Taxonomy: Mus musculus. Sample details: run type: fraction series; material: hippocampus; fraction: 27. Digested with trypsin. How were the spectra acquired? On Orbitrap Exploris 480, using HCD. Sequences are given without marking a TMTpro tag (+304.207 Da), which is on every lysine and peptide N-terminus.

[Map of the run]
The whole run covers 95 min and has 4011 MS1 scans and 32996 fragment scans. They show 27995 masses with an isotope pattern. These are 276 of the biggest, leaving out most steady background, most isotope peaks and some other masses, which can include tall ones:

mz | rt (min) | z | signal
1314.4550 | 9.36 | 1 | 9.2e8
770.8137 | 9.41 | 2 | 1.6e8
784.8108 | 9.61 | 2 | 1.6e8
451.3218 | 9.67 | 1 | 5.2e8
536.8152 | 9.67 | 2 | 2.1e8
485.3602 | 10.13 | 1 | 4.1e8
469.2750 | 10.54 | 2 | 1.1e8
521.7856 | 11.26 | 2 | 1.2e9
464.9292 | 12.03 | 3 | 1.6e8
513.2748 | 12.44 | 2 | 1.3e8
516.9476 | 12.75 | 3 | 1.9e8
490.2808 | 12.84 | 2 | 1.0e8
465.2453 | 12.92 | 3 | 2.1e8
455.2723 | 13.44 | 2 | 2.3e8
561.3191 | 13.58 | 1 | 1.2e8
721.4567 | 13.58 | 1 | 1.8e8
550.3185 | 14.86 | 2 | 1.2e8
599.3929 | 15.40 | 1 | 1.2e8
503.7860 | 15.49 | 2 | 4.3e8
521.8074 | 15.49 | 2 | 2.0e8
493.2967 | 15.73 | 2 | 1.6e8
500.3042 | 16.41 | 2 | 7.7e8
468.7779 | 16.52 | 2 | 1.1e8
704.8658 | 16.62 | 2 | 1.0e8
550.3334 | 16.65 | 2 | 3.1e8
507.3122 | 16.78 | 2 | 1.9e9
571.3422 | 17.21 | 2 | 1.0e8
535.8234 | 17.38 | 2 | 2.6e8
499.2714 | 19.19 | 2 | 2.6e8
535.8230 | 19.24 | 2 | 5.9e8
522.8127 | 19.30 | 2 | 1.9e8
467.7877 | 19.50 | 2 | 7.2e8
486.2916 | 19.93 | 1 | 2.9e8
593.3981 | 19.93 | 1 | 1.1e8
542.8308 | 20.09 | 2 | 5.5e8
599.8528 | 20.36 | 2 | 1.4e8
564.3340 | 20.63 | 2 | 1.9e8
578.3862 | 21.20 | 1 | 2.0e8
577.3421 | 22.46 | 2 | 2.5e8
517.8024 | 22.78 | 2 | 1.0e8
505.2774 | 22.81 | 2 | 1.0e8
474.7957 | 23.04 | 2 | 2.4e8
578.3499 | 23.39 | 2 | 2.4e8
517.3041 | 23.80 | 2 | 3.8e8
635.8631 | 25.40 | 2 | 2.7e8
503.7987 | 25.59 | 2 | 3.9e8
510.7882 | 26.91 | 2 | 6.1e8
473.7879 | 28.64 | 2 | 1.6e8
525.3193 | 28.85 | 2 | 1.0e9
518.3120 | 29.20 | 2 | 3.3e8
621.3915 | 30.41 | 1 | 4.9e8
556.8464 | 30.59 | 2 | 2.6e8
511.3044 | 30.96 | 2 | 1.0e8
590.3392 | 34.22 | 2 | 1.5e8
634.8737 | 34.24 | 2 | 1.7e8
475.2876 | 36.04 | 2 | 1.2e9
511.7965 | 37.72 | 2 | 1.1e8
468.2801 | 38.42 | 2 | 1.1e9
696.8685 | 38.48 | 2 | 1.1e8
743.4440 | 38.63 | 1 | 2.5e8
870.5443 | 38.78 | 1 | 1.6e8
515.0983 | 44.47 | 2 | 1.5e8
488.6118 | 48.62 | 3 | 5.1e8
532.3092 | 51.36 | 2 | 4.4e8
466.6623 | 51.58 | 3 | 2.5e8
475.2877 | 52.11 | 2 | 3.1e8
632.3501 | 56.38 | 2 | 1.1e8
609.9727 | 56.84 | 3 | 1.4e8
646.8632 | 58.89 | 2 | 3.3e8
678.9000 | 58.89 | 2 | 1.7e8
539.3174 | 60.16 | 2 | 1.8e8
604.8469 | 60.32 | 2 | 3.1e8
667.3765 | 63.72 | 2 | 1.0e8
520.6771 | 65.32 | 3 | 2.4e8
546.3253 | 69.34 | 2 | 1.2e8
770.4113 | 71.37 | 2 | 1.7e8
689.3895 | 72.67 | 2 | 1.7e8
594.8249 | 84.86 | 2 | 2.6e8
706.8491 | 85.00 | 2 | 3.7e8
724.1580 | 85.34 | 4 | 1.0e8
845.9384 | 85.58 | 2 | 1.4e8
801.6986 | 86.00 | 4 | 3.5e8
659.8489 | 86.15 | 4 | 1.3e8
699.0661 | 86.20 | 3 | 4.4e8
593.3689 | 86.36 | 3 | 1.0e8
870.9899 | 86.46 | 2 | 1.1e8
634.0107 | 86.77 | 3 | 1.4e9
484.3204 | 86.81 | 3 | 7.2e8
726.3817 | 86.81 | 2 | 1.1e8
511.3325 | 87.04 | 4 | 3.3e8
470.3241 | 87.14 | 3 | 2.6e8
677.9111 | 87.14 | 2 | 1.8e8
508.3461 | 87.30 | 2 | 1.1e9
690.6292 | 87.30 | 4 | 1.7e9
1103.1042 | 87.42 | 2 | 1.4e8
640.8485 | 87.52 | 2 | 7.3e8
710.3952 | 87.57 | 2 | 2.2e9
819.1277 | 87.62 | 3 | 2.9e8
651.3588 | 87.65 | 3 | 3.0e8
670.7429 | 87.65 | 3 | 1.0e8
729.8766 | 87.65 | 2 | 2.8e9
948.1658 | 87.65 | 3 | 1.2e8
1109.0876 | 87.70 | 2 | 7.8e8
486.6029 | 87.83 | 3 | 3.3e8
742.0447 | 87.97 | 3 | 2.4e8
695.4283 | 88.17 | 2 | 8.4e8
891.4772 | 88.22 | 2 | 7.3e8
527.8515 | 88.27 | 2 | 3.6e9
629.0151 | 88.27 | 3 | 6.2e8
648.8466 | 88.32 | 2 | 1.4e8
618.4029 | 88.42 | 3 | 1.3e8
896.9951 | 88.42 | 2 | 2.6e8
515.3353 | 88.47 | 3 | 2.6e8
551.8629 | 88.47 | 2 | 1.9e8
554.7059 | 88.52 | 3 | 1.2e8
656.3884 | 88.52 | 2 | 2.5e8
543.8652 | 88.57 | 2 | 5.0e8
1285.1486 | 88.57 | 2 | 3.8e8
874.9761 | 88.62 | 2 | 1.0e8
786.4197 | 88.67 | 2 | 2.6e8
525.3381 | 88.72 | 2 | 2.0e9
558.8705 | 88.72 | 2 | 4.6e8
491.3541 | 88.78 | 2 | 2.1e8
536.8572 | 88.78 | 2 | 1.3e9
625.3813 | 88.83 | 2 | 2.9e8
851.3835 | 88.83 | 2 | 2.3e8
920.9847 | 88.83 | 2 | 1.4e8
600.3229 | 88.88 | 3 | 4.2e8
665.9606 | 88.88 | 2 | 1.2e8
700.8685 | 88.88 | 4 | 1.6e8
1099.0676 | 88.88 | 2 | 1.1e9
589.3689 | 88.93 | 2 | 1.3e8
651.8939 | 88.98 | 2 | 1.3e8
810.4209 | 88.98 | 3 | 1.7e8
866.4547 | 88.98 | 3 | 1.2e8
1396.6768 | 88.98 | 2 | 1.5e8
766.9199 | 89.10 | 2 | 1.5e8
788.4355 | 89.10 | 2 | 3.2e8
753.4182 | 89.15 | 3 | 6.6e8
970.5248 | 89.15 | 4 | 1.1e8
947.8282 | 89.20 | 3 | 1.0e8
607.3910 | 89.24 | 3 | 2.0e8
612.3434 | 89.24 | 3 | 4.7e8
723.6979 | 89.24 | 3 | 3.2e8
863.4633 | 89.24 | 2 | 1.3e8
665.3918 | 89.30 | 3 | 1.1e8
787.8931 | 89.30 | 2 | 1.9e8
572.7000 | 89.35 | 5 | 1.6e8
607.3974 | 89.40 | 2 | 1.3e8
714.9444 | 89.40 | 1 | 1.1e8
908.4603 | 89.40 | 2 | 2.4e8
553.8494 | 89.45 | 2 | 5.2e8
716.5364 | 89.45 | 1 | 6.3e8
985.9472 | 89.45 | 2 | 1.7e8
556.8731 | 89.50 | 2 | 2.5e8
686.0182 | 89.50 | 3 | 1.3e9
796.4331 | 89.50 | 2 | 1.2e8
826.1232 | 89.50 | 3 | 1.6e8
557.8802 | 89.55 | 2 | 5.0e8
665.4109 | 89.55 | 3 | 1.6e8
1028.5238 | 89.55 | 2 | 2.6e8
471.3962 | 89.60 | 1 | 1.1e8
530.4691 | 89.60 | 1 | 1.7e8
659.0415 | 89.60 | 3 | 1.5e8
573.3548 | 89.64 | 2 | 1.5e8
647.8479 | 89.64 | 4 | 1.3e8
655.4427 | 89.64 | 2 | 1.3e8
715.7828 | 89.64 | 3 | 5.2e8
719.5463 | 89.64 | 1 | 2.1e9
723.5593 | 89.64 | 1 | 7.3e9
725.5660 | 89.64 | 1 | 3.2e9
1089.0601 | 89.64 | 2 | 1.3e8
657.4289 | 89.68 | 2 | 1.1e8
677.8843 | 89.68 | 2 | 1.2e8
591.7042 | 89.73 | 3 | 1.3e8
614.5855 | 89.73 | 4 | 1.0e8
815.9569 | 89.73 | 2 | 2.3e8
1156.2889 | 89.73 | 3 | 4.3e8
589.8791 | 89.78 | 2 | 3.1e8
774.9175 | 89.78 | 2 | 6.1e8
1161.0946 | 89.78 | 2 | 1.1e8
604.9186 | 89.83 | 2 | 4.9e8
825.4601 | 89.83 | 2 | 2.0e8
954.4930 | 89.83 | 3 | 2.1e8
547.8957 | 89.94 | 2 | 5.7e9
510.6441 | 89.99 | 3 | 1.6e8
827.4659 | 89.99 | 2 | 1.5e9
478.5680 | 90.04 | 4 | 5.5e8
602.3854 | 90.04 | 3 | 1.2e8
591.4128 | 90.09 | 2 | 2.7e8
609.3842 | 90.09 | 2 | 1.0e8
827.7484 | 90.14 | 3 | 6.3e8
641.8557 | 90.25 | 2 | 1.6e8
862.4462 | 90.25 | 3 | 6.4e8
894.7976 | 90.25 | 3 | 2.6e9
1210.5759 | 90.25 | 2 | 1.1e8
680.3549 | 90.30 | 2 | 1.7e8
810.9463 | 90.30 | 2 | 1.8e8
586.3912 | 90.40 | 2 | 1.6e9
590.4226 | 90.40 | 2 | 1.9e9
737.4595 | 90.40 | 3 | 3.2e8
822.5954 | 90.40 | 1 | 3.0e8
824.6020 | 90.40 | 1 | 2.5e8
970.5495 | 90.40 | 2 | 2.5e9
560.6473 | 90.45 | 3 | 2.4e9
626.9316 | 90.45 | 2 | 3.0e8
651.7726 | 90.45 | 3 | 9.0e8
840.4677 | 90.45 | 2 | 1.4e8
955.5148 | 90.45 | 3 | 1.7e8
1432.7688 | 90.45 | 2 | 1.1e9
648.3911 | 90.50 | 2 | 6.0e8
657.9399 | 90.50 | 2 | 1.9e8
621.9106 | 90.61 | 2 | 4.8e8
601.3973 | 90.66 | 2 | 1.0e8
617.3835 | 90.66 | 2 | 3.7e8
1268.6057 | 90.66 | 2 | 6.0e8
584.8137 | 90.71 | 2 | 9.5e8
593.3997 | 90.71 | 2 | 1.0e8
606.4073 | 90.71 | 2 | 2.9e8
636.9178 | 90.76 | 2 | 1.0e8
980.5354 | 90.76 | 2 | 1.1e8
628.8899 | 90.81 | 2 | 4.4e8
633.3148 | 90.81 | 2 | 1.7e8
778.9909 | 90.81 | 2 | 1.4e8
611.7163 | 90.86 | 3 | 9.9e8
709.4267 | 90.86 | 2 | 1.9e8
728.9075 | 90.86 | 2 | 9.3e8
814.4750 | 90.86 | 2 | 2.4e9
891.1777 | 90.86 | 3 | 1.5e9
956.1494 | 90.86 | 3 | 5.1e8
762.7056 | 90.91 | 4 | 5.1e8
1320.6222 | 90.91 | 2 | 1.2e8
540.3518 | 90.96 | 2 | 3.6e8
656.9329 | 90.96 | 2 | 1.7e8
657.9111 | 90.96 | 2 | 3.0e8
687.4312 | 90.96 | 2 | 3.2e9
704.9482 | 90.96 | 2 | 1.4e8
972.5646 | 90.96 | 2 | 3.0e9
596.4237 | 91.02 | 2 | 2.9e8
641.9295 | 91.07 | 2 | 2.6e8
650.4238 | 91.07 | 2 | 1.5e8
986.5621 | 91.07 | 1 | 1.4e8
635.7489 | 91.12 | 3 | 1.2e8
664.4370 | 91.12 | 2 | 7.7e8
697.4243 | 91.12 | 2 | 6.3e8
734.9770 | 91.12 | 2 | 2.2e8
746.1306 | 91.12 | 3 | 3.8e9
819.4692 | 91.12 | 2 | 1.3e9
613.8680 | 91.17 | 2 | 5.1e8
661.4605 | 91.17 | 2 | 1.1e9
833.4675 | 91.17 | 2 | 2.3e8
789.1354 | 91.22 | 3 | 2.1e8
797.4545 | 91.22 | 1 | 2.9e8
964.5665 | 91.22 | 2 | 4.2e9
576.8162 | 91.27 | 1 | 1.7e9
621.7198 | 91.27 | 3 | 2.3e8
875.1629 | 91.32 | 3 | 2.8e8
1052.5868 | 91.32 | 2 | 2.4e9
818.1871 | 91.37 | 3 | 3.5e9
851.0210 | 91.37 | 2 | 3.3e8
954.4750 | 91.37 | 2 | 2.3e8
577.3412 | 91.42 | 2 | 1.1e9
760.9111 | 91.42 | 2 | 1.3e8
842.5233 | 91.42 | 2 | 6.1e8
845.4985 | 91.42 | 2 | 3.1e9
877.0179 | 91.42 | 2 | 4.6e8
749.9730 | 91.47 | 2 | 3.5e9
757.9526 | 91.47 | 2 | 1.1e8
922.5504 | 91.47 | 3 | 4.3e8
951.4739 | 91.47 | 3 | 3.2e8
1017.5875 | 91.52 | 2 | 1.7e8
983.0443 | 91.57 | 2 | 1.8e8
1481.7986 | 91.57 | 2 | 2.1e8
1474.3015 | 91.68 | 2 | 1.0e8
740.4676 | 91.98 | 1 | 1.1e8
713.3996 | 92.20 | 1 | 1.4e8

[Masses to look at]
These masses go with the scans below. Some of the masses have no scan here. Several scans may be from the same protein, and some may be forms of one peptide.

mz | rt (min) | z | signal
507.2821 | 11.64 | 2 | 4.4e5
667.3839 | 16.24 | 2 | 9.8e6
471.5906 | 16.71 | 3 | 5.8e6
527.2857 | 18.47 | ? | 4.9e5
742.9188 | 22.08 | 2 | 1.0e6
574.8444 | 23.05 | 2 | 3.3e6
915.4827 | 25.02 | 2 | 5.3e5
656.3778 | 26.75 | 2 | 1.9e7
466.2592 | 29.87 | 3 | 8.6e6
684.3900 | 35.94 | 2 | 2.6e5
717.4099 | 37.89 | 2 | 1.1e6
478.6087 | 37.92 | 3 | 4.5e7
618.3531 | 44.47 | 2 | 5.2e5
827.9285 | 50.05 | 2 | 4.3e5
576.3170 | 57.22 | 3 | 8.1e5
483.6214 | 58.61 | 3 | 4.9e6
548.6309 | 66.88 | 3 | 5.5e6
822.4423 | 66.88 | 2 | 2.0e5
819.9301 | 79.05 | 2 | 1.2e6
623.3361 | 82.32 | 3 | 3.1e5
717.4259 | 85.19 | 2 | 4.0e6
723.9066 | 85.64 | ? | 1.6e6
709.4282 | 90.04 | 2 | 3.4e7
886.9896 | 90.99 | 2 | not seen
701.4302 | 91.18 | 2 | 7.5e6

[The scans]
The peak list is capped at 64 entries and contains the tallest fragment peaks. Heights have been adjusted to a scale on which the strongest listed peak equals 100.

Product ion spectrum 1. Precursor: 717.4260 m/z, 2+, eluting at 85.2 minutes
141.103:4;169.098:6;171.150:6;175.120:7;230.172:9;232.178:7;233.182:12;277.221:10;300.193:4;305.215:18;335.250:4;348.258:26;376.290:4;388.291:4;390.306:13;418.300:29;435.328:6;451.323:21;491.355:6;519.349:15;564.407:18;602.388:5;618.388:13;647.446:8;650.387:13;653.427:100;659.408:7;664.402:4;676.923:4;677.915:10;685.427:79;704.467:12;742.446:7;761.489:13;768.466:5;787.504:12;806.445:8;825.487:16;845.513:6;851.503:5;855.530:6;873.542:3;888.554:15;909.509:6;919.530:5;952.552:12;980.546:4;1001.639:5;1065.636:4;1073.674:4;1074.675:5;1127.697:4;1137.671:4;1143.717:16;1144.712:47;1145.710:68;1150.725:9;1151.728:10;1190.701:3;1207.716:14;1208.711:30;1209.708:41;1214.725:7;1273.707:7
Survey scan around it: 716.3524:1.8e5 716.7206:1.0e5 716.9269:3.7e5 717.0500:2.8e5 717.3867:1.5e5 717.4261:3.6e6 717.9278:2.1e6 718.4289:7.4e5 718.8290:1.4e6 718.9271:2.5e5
Proposed sequence: LTM[+15.9949]GM[+15.9949]LK (90%)
Protein: SRC kinase signaling inhibitor 1 (Srcin1, Q9QWI6)
Identified fragments: 451.323 y1+; 564.407 y2+; 768.466 y4+; 418.300 b1+; 519.349 b2+; 647.446 y3-CH4SO+; 704.467 y4-CH4SO+; 851.503 y5-CH4SO+; 952.552 y6-CH4SO+; 602.388 b3-CH4SO+; 659.408 b4-CH4SO+; 806.445 b5-CH4SO+; 919.530 b6-CH4SO+; 390.306 a1+; 491.355 a2+; 685.427 p-CH4SO++; 305.215 intact tag

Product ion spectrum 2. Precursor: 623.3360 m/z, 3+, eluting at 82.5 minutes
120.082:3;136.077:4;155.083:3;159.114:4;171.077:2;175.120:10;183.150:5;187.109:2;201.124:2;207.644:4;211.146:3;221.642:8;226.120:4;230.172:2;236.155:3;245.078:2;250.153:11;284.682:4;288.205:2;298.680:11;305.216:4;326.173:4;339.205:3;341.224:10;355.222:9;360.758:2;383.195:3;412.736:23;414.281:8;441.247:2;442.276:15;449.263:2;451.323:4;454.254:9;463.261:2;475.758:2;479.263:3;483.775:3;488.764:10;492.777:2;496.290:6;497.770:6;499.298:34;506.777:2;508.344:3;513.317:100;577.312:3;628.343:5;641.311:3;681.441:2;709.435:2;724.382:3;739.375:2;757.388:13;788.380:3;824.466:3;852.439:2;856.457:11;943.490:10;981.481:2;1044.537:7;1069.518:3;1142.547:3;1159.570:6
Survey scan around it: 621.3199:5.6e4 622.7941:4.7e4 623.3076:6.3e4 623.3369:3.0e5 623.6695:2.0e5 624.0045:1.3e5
Proposed sequence: HGPLDTSVEDPQLR (99%)
Protein: Arf-GAP with GTPase, ANK repeat and PH domain-containing protein 2 (Agap2, Q3UHD9)
Identified fragments: 175.120 y1+; 288.205 y2+; 513.317 y4+; 628.343 y5+; 757.388 y6+; 856.457 y7+; 943.490 y8+; 1044.537 y9+; 1159.570 y10+; 442.276 b1+; 221.642 b1++; 499.298 b2+; 250.153 b2++; 298.680 b3++; 709.435 b4+; 355.222 b4++; 824.466 b5+; 412.736 b5++; 463.261 b6++; 506.777 b7++; 496.290 y4-NH3+; 739.375 y6-H2O+; 1142.547 y10-NH3+; 454.254 b6-H2O++; 497.770 b7-H2O++; 414.281 a1+; 681.441 a4+; 155.083 internal-GP; 159.114 internal-SV-CO; 183.150 internal-PL-CO; 187.109 internal-SV; 211.146 internal-PL; 226.120 internal-PQ; 245.078 internal-ED; 326.173 internal-PLD; 339.205 internal-PQL; 383.195 internal-GPLD; 305.216 intact tag

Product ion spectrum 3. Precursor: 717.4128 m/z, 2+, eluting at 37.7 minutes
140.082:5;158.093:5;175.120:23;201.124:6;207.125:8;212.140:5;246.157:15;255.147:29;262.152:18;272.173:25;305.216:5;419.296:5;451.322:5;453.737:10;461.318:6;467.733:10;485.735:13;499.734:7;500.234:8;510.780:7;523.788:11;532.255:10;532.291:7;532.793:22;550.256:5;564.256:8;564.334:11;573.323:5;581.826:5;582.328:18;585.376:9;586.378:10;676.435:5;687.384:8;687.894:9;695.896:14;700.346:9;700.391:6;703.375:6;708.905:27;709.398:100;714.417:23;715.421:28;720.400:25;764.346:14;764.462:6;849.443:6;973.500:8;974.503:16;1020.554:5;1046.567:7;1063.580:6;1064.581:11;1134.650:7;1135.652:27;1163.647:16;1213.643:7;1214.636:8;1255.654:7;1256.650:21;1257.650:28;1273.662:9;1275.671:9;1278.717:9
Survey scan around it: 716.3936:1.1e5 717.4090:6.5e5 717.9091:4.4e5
Proposed sequence: RGSDELTVPR (99%)
Protein: SRC kinase signaling inhibitor 1 (Srcin1, Q9QWI6)
Identified fragments: 175.120 y1+; 272.173 y2+; 585.376 y5+; 714.417 y6+; 973.500 y9+; 461.318 b1+; 720.400 b4+; 849.443 b5+; 1063.580 b7+; 532.291 b7++; 581.826 b8++; 158.093 y1-NH3+; 255.147 y2-NH3+; 703.375 b4-NH3+; 305.216 intact tag

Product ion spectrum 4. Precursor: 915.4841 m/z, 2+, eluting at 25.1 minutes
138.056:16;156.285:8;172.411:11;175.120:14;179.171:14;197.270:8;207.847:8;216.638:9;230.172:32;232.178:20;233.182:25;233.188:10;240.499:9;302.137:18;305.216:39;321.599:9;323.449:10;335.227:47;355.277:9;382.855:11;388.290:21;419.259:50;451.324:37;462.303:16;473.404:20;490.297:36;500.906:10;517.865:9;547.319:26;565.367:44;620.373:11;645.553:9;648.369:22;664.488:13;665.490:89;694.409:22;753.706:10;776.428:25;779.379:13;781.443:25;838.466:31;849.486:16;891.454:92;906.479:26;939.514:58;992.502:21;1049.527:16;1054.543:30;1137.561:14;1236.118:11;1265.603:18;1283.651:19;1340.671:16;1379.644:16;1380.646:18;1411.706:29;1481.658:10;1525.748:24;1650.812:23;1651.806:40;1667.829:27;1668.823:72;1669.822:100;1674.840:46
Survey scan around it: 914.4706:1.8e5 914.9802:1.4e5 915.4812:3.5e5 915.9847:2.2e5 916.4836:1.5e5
Proposed sequence: NAGTQDTGSENK (99%)
Protein: FERM and PDZ domain-containing protein 4 (Frmpd4, A2AFR3)
Identified fragments: 451.324 y1+; 565.367 y2+; 694.409 y3+; 781.443 y4+; 838.466 y5+; 939.514 y6+; 1054.543 y7+; 1283.651 y9+; 1340.671 y10+; 1411.706 y11+; 419.259 b1+; 490.297 b2+; 547.319 b3+; 648.369 b4+; 776.428 b5+; 891.454 b6+; 992.502 b7+; 1049.527 b8+; 1265.603 b10+; 1379.644 b11+; 462.303 a2+; 620.373 a4+; 906.479 p-H2O++; 305.216 intact tag; 1380.646 b11+ 13C

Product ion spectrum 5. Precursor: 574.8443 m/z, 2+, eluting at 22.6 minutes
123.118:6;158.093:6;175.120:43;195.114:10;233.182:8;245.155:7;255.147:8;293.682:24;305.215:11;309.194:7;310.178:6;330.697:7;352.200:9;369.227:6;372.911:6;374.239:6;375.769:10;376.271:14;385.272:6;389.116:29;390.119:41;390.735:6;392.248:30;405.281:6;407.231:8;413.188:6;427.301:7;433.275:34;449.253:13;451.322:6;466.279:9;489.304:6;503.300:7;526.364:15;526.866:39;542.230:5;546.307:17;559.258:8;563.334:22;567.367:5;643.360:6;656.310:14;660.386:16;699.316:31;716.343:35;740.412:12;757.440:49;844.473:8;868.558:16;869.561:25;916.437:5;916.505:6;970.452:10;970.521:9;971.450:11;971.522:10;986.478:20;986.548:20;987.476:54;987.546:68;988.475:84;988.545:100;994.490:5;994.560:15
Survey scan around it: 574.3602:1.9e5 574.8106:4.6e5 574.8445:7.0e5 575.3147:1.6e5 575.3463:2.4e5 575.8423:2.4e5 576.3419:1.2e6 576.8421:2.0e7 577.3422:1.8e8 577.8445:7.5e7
Proposed sequence: SPPPPPPR (99%)
Protein: SRC kinase signaling inhibitor 1 (Srcin1, Q9QWI6) (or a close relative)
Identified fragments: 175.120 y1+; 369.227 y3+; 466.279 y4+; 563.334 y5+; 660.386 y6+; 330.697 y6++; 757.440 y7+; 392.248 b1+; 489.304 b2+; 158.093 y1-NH3+; 255.147 y2-NH3+; 352.200 y3-NH3+; 449.253 y4-NH3+; 546.307 y5-NH3+; 643.360 y6-NH3+; 740.412 y7-NH3+; 305.215 intact tag

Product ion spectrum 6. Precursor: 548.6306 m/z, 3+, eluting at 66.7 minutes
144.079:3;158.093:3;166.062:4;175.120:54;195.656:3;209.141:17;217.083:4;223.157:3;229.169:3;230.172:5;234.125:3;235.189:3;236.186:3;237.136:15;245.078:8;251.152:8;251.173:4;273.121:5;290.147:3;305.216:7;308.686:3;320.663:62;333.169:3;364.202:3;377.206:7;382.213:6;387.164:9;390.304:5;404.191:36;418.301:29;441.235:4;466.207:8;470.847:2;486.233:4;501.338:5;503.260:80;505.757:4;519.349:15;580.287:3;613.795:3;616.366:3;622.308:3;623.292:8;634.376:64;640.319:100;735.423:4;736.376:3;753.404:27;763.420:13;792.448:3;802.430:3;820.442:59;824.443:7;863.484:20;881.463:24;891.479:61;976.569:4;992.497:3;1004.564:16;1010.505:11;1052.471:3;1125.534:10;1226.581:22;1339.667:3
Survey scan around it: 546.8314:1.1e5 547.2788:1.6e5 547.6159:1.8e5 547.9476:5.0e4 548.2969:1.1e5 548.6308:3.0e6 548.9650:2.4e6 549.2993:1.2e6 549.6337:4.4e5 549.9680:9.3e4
Proposed sequence: LTDEGAIHVNDR (99%)
Protein: SEC24 homolog B, COPII coat complex component (Sec24b, Q80ZX0)
Identified fragments: 175.120 y1+; 290.147 y2+; 404.191 y3+; 503.260 y4+; 640.319 y5+; 320.663 y5++; 753.404 y6+; 377.206 y6++; 824.443 y7+; 881.463 y8+; 441.235 y8++; 1010.505 y9+; 505.757 y9++; 1125.534 y10+; 1226.581 y11+; 613.795 y11++; 418.301 b1+; 519.349 b2+; 634.376 b3+; 763.420 b4+; 820.442 b5+; 891.479 b6+; 1004.564 b7+; 158.093 y1-NH3+; 273.121 y2-NH3+; 387.164 y3-NH3+; 486.233 y4-NH3+; 622.308 y5-H2O+; 623.292 y5-NH3+; 736.376 y6-NH3+; 992.497 y9-H2O+; 501.338 b2-H2O+; 616.366 b3-H2O+; 802.430 b5-H2O+; 390.304 a1+; 735.423 a4+; 792.448 a5+; 863.484 a6+; 976.569 a7+; 209.141 internal-HV-CO; 217.083 internal-TD; 223.157 internal-IH-CO; 237.136 internal-HV; 245.078 internal-DE; 251.152 internal-IH; 466.207 internal-HVND; 305.216 intact tag

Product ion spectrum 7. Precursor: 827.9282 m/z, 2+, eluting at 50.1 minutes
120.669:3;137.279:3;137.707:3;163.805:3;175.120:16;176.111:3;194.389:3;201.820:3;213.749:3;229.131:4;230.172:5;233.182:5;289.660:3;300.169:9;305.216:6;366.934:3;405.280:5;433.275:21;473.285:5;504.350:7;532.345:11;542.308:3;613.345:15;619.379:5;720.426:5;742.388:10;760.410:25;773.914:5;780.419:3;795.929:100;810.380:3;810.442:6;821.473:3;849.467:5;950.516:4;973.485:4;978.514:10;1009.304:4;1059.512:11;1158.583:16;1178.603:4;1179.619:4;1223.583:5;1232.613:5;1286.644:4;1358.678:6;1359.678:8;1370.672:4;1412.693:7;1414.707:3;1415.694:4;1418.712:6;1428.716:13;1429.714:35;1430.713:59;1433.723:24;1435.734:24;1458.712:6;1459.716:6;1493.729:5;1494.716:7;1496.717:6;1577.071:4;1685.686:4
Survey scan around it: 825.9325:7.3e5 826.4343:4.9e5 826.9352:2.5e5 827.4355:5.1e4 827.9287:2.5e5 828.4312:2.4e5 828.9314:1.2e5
Proposed sequence: QVSTEEGM[+15.9949]NLAR (90%)
Protein: GTP-binding protein Rit2 (Rit2, P70425)
Identified fragments: 175.120 y1+; 473.285 y4+; 433.275 b1+; 532.345 b2+; 619.379 b3+; 720.426 b4+; 849.467 b5+; 978.514 b6+; 229.131 y2-NH3+; 613.345 y6-CH4SO+; 742.388 y7-CH4SO+; 1059.512 y10-CH4SO+; 1158.583 y11-CH4SO+; 1232.613 b9-CH4SO+; 405.280 a1+; 504.350 a2+; 821.473 a5+; 950.516 a6+; 795.929 p-CH4SO++; 305.216 intact tag

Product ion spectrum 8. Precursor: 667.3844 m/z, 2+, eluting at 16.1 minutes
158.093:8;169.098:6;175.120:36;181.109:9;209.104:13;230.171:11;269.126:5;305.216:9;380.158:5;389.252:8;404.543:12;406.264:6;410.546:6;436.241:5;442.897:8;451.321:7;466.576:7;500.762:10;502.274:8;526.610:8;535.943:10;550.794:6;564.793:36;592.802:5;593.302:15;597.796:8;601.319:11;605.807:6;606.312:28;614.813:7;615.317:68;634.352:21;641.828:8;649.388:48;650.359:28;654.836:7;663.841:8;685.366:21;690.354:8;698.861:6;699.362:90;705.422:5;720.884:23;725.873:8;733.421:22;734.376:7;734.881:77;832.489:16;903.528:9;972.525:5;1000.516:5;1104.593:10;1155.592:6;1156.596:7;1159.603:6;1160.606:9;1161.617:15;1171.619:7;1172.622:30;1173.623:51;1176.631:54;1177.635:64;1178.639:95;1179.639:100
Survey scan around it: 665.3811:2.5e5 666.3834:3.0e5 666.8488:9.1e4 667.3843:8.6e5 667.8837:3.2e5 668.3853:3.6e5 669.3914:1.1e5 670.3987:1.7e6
Proposed sequence: GSGQVVAQQR (90%)
Protein: Dihydropyrimidinase-related protein 2 (Dpysl2, A0AAQ4VMY7)
Identified fragments: 175.120 y1+; 502.274 y4+; 972.525 y9+; 634.352 b4+; 733.421 b5+; 832.489 b6+; 903.528 b7+; 158.093 y1-NH3+; 705.422 a5+; 305.216 intact tag

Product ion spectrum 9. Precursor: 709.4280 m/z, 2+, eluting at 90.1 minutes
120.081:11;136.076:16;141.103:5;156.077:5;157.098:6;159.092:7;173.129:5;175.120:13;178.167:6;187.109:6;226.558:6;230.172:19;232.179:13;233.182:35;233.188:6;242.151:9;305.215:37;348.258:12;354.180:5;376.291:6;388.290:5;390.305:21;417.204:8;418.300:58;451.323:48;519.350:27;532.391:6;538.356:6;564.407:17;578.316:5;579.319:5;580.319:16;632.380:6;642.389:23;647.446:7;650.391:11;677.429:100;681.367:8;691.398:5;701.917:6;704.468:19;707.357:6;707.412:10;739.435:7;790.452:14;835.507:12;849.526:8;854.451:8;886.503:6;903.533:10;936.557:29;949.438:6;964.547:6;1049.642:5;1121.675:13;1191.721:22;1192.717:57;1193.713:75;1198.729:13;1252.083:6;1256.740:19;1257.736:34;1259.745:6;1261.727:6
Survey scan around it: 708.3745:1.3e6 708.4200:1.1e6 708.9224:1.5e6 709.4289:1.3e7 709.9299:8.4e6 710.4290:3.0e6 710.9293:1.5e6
Compared with scan 1, the neutral mass is about 16.00 Da lighter. Shared peaks include scan 1's b1+, b2+, y1+ and y2+.
Proposed sequence: LTMGM[+15.9949]LK (99%)
Protein: SRC kinase signaling inhibitor 1 (Srcin1, Q9QWI6)
Identified fragments: 451.323 y1+; 564.407 y2+; 418.300 b1+; 519.350 b2+; 650.391 b3+; 707.412 b4+; 854.451 b5+; 647.446 y3-CH4SO+; 704.468 y4-CH4SO+; 835.507 y5-CH4SO+; 936.557 y6-CH4SO+; 632.380 b3-H2O+; 790.452 b5-CH4SO+; 903.533 b6-CH4SO+; 390.305 a1+; 677.429 p-CH4SO++; 305.215 intact tag

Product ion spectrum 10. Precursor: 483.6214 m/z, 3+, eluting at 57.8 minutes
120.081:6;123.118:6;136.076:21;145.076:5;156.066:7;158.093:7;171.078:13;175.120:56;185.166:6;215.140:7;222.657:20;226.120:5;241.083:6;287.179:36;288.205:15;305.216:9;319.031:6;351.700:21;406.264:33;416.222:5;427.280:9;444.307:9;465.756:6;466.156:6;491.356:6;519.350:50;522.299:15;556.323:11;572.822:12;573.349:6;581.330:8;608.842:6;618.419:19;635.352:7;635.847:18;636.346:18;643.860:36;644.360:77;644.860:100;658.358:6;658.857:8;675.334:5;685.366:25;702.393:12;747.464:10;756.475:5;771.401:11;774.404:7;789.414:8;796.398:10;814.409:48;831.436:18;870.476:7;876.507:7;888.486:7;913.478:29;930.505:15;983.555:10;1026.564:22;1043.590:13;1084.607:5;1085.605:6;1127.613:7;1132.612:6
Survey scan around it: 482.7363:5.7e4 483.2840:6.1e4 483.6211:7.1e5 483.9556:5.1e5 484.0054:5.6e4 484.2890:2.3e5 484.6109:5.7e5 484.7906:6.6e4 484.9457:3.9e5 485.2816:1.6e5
Proposed sequence: TLVEEERLR (99%)
Protein: SRC kinase signaling inhibitor 1 (Srcin1, Q9QWI6)
Identified fragments: 175.120 y1+; 288.205 y2+; 444.307 y3+; 222.657 y3++; 573.349 y4+; 287.179 y4++; 702.393 y5+; 351.700 y5++; 831.436 y6+; 416.222 y6++; 930.505 y7+; 465.756 y7++; 1043.590 y8+; 522.299 y8++; 406.264 b1+; 519.350 b2+; 618.419 b3+; 747.464 b4+; 876.507 b5+; 581.330 b7++; 158.093 y1-NH3+; 427.280 y3-NH3+; 556.323 y4-NH3+; 685.366 y5-NH3+; 814.409 y6-NH3+; 913.478 y7-NH3+; 1026.564 y8-NH3+; 491.356 a2+; 305.216 intact tag

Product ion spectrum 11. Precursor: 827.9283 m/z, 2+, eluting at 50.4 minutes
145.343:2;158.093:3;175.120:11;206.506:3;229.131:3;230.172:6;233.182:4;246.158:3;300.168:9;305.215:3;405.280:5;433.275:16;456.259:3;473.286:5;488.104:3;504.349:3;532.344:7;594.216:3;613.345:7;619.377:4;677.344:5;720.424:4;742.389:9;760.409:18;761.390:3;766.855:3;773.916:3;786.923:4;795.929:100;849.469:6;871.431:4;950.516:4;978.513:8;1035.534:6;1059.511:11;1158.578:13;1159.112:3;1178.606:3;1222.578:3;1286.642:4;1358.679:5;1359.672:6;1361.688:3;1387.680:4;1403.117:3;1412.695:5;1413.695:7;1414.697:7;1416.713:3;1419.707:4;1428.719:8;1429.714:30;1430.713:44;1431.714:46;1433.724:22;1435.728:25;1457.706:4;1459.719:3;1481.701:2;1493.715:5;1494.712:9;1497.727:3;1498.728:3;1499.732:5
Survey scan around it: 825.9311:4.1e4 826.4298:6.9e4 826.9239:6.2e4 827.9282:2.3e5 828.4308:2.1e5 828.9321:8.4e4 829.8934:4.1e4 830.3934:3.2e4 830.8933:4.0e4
The same precursor as scan 7 and at about the same time. The peaks in common include scan 7's b1+, b2+, b3+, b4+, b5+, b6+, y1+ and y4+.
Proposed sequence: QVSTEEGM[+15.9949]NLAR (99%)
Protein: GTP-binding protein Rit2 (Rit2, P70425)
Identified fragments: 175.120 y1+; 246.158 y2+; 473.286 y4+; 677.344 y6+; 1222.578 y11+; 433.275 b1+; 532.344 b2+; 619.377 b3+; 720.424 b4+; 849.469 b5+; 978.513 b6+; 1035.534 b7+; 158.093 y1-NH3+; 229.131 y2-NH3+; 456.259 y4-NH3+; 613.345 y6-CH4SO+; 742.389 y7-CH4SO+; 871.431 y8-CH4SO+; 1059.511 y10-CH4SO+; 1158.578 y11-CH4SO+; 405.280 a1+; 504.349 a2+; 950.516 a6+; 795.929 p-CH4SO++; 305.215 intact tag

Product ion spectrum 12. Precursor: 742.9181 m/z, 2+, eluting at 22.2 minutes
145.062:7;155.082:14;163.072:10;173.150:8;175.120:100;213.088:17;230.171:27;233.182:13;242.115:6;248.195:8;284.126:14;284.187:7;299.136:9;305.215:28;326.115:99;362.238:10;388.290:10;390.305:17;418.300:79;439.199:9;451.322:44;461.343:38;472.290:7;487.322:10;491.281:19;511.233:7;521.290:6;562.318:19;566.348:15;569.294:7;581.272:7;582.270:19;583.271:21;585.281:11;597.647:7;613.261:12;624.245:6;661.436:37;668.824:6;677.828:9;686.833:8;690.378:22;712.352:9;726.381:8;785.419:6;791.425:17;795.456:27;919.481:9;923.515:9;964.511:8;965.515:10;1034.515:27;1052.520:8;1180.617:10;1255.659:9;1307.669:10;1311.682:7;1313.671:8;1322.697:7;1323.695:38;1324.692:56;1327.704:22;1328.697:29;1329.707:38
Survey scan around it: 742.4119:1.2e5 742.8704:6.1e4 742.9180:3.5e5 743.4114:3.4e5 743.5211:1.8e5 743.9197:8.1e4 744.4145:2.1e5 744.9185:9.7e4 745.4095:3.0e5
Proposed sequence: GEAQTQDK (99%)
Protein: Nesprin-1 (Syne1, Q6ZWR6)
Identified fragments: 451.322 y1+; 566.348 y2+; 795.456 y4+; 923.515 y5+; 362.238 b1+; 491.281 b2+; 562.318 b3+; 690.378 b4+; 791.425 b5+; 919.481 b6+; 1034.515 b7+; 305.215 intact tag

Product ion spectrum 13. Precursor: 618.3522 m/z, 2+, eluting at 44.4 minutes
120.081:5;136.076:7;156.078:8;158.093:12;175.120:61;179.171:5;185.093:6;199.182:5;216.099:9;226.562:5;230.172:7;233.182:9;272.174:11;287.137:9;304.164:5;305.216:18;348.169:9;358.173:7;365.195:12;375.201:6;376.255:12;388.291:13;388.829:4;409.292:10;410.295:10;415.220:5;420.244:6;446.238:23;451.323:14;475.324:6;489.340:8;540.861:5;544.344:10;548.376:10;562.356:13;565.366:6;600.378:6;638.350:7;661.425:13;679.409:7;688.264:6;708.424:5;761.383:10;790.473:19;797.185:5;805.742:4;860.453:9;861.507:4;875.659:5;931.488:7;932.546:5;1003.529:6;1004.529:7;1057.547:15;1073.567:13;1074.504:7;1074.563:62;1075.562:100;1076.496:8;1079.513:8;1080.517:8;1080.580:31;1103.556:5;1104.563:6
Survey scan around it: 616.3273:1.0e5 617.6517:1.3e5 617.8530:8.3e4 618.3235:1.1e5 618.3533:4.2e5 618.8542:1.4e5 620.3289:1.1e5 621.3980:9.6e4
Proposed sequence: AVSVEAAER (99%)
Protein: SRC kinase signaling inhibitor 1 (Srcin1, Q9QWI6)
Identified fragments: 175.120 y1+; 304.164 y2+; 375.201 y3+; 446.238 y4+; 761.383 y7+; 860.453 y8+; 376.255 b1+; 475.324 b2+; 562.356 b3+; 661.425 b4+; 790.473 b5+; 861.507 b6+; 932.546 b7+; 158.093 y1-NH3+; 287.137 y2-NH3+; 358.173 y3-NH3+; 544.344 b3-H2O+; 415.220 internal-VSVE; 305.216 intact tag

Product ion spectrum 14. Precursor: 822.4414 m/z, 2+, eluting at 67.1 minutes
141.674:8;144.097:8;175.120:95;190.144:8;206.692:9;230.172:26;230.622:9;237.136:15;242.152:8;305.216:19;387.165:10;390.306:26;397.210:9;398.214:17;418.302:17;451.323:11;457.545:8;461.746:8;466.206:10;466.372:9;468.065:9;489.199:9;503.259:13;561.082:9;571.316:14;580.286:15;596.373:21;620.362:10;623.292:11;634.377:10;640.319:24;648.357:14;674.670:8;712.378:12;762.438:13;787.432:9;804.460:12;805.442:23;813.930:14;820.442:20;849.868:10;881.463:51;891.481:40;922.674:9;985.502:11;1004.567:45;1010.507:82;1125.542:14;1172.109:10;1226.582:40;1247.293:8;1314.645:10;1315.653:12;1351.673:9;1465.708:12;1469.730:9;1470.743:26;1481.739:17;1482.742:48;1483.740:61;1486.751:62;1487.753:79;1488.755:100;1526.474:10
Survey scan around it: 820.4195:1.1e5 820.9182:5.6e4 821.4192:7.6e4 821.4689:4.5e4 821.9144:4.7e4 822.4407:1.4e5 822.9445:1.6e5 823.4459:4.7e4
Same neutral mass as scan 6, in a different charge state and at about the same time. Recurring here: that scan's b7+, y1+, y4+, y5+, y8+, y9+, y10+ and y11+.
Proposed sequence: LTDEGAIHVNDR (99%)
Protein: SEC24 homolog B, COPII coat complex component (Sec24b, Q80ZX0)
Identified fragments: 175.120 y1+; 503.259 y4+; 640.319 y5+; 881.463 y8+; 1010.507 y9+; 1125.542 y10+; 1226.582 y11+; 418.302 b1+; 634.377 b3+; 820.442 b5+; 891.481 b6+; 1004.567 b7+; 571.316 b8++; 387.165 y3-NH3+; 623.292 y5-NH3+; 390.306 a1+; 813.930 p-NH3++; 242.152 internal-GAI; 466.206 internal-HVND; 305.216 intact tag

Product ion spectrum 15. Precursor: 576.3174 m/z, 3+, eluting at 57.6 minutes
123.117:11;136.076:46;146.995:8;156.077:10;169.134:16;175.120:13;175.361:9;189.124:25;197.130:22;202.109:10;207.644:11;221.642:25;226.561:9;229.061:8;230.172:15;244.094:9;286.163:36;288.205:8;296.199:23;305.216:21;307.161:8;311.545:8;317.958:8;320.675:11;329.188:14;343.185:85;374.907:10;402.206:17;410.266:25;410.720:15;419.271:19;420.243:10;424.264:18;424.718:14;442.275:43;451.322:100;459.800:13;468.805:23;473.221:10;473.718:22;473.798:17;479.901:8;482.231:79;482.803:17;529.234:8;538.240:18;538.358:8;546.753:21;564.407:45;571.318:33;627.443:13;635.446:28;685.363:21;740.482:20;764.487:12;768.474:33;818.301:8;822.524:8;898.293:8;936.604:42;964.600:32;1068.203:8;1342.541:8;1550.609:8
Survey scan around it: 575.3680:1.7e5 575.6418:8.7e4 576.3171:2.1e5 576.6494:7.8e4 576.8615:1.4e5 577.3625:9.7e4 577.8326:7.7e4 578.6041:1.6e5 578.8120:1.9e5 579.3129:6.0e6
Proposed sequence: HENYDEALK (99%)
Protein: Pre-mRNA-splicing factor SYF1 (Xab2, Q9DCD2)
Identified fragments: 451.322 y1+; 564.407 y2+; 635.446 y3+; 764.487 y4+; 442.275 b1+; 221.642 b1++; 571.318 b2+; 286.163 b2++; 685.363 b3+; 343.185 b3++; 424.718 b4++; 482.231 b5++; 546.753 b6++; 473.221 b5-H2O++; 473.718 b5-NH3++; 538.240 b6-NH3++; 244.094 internal-EN; 136.076 imm Y; 305.216 intact tag

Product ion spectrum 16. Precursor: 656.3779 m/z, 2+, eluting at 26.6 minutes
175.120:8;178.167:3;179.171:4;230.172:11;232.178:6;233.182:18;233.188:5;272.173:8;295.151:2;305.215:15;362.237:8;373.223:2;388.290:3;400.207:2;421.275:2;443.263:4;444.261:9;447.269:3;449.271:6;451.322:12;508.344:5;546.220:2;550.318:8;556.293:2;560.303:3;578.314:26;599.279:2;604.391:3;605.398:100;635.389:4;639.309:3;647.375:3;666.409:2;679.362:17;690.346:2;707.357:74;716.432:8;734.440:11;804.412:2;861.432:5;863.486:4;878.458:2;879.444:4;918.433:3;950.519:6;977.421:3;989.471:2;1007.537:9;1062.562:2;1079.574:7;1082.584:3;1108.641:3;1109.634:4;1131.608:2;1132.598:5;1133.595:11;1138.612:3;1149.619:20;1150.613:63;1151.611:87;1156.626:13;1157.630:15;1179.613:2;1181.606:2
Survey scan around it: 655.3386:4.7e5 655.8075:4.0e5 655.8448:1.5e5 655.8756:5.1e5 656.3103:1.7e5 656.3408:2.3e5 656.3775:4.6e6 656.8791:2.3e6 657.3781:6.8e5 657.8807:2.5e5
Proposed sequence: GSEEPGK (99%)
Protein: Arf-GAP with GTPase, ANK repeat and PH domain-containing protein 2 (Agap2, Q3UHD9)
Identified fragments: 451.322 y1+; 508.344 y2+; 605.398 y3+; 734.440 y4+; 863.486 y5+; 950.519 y6+; 362.237 b1+; 449.271 b2+; 578.314 b3+; 707.357 b4+; 804.412 b5+; 861.432 b6+; 716.432 y4-H2O+; 560.303 b3-H2O+; 421.275 a2+; 550.318 a3+; 679.362 a4+; 647.375 p-H2O++; 305.215 intact tag

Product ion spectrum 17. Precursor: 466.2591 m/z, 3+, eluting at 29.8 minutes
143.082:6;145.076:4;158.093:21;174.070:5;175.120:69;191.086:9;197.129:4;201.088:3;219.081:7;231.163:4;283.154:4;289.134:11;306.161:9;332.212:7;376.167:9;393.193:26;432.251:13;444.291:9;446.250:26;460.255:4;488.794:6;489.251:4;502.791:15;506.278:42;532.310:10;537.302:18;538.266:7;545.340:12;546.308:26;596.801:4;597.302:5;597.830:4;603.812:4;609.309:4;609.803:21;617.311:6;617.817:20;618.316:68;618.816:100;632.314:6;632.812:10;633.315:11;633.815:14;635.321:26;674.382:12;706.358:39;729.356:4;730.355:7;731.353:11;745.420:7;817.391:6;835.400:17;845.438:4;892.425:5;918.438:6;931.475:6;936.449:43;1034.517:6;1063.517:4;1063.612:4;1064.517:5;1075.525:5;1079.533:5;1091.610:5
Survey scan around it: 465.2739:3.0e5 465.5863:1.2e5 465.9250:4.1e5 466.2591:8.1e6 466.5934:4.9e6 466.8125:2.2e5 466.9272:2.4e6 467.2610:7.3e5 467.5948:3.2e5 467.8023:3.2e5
Proposed sequence: RTEAELSMR (99%)
Protein: a variant or close relative of SRC kinase signaling inhibitor 1 (Srcin1, Q9QWI6)
Identified fragments: 175.120 y1+; 306.161 y2+; 393.193 y3+; 506.278 y4+; 635.321 y5+; 706.358 y6+; 835.400 y7+; 936.449 y8+; 231.163 b1++; 446.250 b5++; 502.791 b6++; 1091.610 b7+; 546.308 b7++; 158.093 y1-NH3+; 289.134 y2-NH3+; 376.167 y3-NH3+; 489.251 y4-NH3+; 617.311 y5-H2O+; 817.391 y7-H2O+; 918.438 y8-H2O+; 545.340 b2-NH3+; 674.382 b3-NH3+; 745.420 b4-NH3+; 537.302 b7-H2O++; 1063.612 a7+; 460.255 p-H2O+++; 191.086 internal-SM-CO; 201.088 internal-EA; 219.081 internal-SM

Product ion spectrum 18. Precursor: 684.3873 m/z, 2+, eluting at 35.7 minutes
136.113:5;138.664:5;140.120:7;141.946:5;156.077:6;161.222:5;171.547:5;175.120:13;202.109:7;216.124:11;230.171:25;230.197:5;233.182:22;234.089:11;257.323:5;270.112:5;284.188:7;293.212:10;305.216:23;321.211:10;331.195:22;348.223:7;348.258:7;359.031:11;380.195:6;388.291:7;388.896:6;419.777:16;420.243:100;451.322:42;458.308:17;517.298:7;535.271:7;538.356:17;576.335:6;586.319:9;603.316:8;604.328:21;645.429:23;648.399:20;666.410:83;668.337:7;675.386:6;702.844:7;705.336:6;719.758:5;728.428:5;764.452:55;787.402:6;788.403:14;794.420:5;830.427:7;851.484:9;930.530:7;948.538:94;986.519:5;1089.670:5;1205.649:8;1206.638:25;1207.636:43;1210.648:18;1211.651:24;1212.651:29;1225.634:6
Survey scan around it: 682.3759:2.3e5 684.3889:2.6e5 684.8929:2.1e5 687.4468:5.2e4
Proposed sequence: DPSPESK (60%)
Protein: Polyhomeotic-like protein 3 (Phc3, Q8CHP6), if the peptide is right
Identified fragments: 451.322 y1+; 538.356 y2+; 764.452 y4+; 851.484 y5+; 948.538 y6+; 420.243 b1+; 517.298 b2+; 604.328 b3+; 830.427 b5+; 930.530 y6-H2O+; 586.319 b3-H2O+; 576.335 a3+; 675.386 p-H2O++; 305.216 intact tag

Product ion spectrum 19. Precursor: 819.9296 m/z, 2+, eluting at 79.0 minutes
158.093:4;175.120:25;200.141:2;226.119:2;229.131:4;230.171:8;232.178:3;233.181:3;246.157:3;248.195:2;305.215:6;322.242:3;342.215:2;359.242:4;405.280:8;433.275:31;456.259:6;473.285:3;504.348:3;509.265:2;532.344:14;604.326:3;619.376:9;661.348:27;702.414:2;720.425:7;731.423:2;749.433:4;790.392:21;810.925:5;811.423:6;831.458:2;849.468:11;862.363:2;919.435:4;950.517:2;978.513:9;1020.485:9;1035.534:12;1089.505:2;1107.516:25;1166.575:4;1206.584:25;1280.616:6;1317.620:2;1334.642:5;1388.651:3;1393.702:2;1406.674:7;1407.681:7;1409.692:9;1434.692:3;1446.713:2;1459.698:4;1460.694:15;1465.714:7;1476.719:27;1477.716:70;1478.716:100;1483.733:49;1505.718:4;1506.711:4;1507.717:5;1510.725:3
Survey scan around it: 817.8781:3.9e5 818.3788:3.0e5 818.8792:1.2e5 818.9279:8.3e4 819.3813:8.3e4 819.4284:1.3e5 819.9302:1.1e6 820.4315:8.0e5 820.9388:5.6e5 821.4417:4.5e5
Against scan 7, this peptide measures about 16.00 Da lighter. Shared peaks include scan 7's b1+, b2+, b3+, b4+, b5+, b6+, y1+ and y4+.
Proposed sequence: QVSTEEGMNLAR (99%)
Protein: GTP-binding protein Rit2 (Rit2, P70425)
Identified fragments: 175.120 y1+; 246.157 y2+; 359.242 y3+; 473.285 y4+; 604.326 y5+; 661.348 y6+; 790.392 y7+; 919.435 y8+; 1020.485 y9+; 1107.516 y10+; 1206.584 y11+; 433.275 b1+; 532.344 b2+; 619.376 b3+; 720.425 b4+; 849.468 b5+; 978.513 b6+; 1035.534 b7+; 1166.575 b8+; 1280.616 b9+; 1393.702 b10+; 158.093 y1-NH3+; 229.131 y2-NH3+; 342.215 y3-NH3+; 456.259 y4-NH3+; 1089.505 y10-H2O+; 702.414 b4-H2O+; 831.458 b5-H2O+; 405.280 a1+; 504.348 a2+; 950.517 a6+; 810.925 p-H2O++; 811.423 p-NH3++; 305.215 intact tag

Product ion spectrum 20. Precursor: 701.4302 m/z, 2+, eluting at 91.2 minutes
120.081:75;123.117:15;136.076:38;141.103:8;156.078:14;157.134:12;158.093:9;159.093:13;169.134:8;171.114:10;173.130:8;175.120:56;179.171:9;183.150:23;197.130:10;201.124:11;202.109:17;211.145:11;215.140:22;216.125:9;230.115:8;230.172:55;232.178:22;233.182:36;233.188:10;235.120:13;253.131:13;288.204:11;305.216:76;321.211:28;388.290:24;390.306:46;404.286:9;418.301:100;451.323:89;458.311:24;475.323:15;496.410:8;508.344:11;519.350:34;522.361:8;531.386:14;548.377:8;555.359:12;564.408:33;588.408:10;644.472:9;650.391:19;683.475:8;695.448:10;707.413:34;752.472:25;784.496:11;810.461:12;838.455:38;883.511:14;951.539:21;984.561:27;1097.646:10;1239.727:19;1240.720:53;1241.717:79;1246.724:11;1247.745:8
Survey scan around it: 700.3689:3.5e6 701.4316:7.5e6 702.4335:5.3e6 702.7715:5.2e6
Relative to scan 9, the neutral mass is about 16.00 Da lighter. Shared peaks include scan 9's b1+, b2+, b3+, b4+, y1+ and y2+. Shifted by that mass: scan 9's b5+ to 838.455.
Proposed sequence: LTMGMLK (99%)
Protein: SRC kinase signaling inhibitor 1 (Srcin1, Q9QWI6)
Identified fragments: 451.323 y1+; 564.408 y2+; 695.448 y3+; 752.472 y4+; 883.511 y5+; 984.561 y6+; 418.301 b1+; 519.350 b2+; 650.391 b3+; 707.413 b4+; 838.455 b5+; 951.539 b6+; 390.306 a1+; 810.461 a5+; 305.216 intact tag

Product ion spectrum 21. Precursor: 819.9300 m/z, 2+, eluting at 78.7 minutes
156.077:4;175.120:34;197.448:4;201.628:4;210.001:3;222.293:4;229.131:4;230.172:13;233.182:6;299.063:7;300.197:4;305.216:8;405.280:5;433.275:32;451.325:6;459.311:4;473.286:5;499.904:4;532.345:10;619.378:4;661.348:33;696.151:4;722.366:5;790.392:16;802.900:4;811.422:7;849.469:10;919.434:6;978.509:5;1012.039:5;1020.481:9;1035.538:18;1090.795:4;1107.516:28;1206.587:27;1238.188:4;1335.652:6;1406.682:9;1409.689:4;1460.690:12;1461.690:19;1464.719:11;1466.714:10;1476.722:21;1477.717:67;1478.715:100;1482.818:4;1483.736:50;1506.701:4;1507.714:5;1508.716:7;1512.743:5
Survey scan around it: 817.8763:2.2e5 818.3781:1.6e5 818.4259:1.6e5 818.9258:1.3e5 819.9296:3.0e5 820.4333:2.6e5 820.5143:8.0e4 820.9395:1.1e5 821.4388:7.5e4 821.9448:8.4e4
The same precursor as scan 19 and at about the same time. Shared peaks include scan 19's y1+, y4+, y6+, y7+, y8+, y9+, y10+ and y11+.
Proposed sequence: QVSTEEGMNLAR (99%)
Protein: GTP-binding protein Rit2 (Rit2, P70425)
Identified fragments: 175.120 y1+; 473.286 y4+; 661.348 y6+; 790.392 y7+; 919.434 y8+; 1020.481 y9+; 1107.516 y10+; 1206.587 y11+; 433.275 b1+; 532.345 b2+; 619.378 b3+; 849.469 b5+; 978.509 b6+; 1035.538 b7+; 229.131 y2-NH3+; 405.280 a1+; 811.422 p-NH3++; 305.216 intact tag

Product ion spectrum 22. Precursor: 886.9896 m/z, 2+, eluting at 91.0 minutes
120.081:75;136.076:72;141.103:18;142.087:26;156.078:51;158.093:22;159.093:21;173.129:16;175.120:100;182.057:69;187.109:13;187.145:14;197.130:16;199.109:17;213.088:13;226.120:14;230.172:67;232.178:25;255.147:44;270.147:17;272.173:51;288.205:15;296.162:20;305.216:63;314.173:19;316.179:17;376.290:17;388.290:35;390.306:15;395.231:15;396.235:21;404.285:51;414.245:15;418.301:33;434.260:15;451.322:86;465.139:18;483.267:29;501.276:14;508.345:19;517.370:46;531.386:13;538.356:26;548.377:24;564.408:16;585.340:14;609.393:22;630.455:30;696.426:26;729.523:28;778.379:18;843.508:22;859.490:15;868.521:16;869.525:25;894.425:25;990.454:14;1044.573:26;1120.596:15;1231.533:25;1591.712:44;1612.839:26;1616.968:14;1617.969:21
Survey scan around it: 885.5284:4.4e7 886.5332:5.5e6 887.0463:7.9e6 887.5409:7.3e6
Proposed sequence: EEAEMILDSK (90%)
Protein: Nesprin-1 (Syne1, Q6ZWR6)
Identified fragments: 451.322 y1+; 538.356 y2+; 434.260 b1+; 894.425 b5+; 1120.596 b7+; 305.216 intact tag

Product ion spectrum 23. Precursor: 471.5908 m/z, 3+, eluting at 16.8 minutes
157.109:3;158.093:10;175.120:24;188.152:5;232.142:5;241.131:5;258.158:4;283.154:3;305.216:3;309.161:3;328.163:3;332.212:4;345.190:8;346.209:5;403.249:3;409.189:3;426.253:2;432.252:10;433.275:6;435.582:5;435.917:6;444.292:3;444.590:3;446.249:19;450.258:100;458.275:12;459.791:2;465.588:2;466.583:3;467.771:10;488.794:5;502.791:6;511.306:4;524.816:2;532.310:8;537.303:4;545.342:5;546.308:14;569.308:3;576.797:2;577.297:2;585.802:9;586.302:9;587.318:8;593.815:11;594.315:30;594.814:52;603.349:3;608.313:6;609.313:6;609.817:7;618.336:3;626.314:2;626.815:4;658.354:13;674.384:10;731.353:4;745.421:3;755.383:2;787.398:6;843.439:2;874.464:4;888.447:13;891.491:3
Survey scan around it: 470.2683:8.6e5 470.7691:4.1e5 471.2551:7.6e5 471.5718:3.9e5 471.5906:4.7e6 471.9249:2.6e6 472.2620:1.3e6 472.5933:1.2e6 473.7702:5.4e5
Against scan 17, the neutral mass is about 16.00 Da heavier. Shared peaks include that scan's b5++, b6++, b7++ and y1+. Moved by the same mass: that scan's y3+ to 409.189.
Proposed sequence: RTEAELSM[+15.9949]R (99%)
Protein: a variant or close relative of SRC kinase signaling inhibitor 1 (Srcin1, Q9QWI6)
Identified fragments: 175.120 y1+; 409.189 y3+; 346.209 b3++; 891.491 b5+; 446.249 b5++; 502.791 b6++; 546.308 b7++; 157.109 y1-H2O+; 158.093 y1-NH3+; 258.158 y2-CH4SO+; 345.190 y3-CH4SO+; 458.275 y4-CH4SO+; 587.318 y5-CH4SO+; 658.354 y6-CH4SO+; 787.398 y7-CH4SO+; 888.447 y8-CH4SO+; 545.342 b2-NH3+; 674.384 b3-NH3+; 745.421 b4-NH3+; 874.464 b5-NH3+; 537.303 b7-H2O++; 450.258 p-CH4SO+++; 465.588 p-H2O+++; 305.216 intact tag

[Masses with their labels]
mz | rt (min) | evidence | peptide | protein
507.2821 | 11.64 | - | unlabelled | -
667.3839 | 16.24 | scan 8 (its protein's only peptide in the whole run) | GSGQVVAQQR | Dpysl2 (rests on one peptide)
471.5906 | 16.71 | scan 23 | RTEAELSM[+15.9949]R | a variant or close relative of Srcin1
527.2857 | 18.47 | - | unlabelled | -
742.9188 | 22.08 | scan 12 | GEAQTQDK | Syne1
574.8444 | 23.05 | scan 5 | SPPPPPPR | Srcin1 (or a close relative)
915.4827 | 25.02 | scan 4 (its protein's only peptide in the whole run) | NAGTQDTGSENK | Frmpd4 (rests on one peptide)
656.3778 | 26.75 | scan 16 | GSEEPGK | Agap2
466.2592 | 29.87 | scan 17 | RTEAELSMR | a variant or close relative of Srcin1
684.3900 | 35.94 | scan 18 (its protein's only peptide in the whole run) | DPSPESK (uncertain) | Phc3, if the peptide is right (rests on one peptide)
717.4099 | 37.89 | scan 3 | RGSDELTVPR | Srcin1
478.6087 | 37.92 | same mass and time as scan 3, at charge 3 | RGSDELTVPR | Srcin1
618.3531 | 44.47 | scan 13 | AVSVEAAER | Srcin1
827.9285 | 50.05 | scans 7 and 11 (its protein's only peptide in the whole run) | QVSTEEGM[+15.9949]NLAR | Rit2 (rests on one peptide)
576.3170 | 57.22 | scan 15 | HENYDEALK | Xab2
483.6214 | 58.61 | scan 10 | TLVEEERLR | Srcin1
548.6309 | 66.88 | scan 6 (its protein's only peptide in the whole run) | LTDEGAIHVNDR | Sec24b (rests on one peptide)
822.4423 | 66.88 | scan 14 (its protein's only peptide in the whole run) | LTDEGAIHVNDR | Sec24b (rests on one peptide)
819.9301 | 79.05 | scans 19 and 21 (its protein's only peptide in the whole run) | QVSTEEGMNLAR | Rit2 (rests on one peptide)
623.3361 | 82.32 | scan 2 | HGPLDTSVEDPQLR | Agap2
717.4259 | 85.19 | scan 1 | LTM[+15.9949]GM[+15.9949]LK | Srcin1
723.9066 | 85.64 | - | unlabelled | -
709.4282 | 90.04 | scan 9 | LTMGM[+15.9949]LK | Srcin1
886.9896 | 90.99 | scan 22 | EEAEMILDSK | Syne1
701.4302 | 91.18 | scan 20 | LTMGMLK | Srcin1

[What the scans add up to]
- Scans 1, 3, 5, 9, 10, 13, 17, 20 and 23: 6 peptides of SRC kinase signaling inhibitor 1 (Srcin1, Q9QWI6) or of its close relatives.
- Scans 2 and 16: 2 peptides of Arf-GAP with GTPase, ANK repeat and PH domain-containing protein 2 (Agap2, Q3UHD9). These scans cover residues 57-63 and 1073-1086 of its 1186 residues.
- Scans 12 and 22: 2 peptides of Nesprin-1 (Syne1, Q6ZWR6). These scans cover residues 1257-1266 and 6344-6351 of its 8799 residues.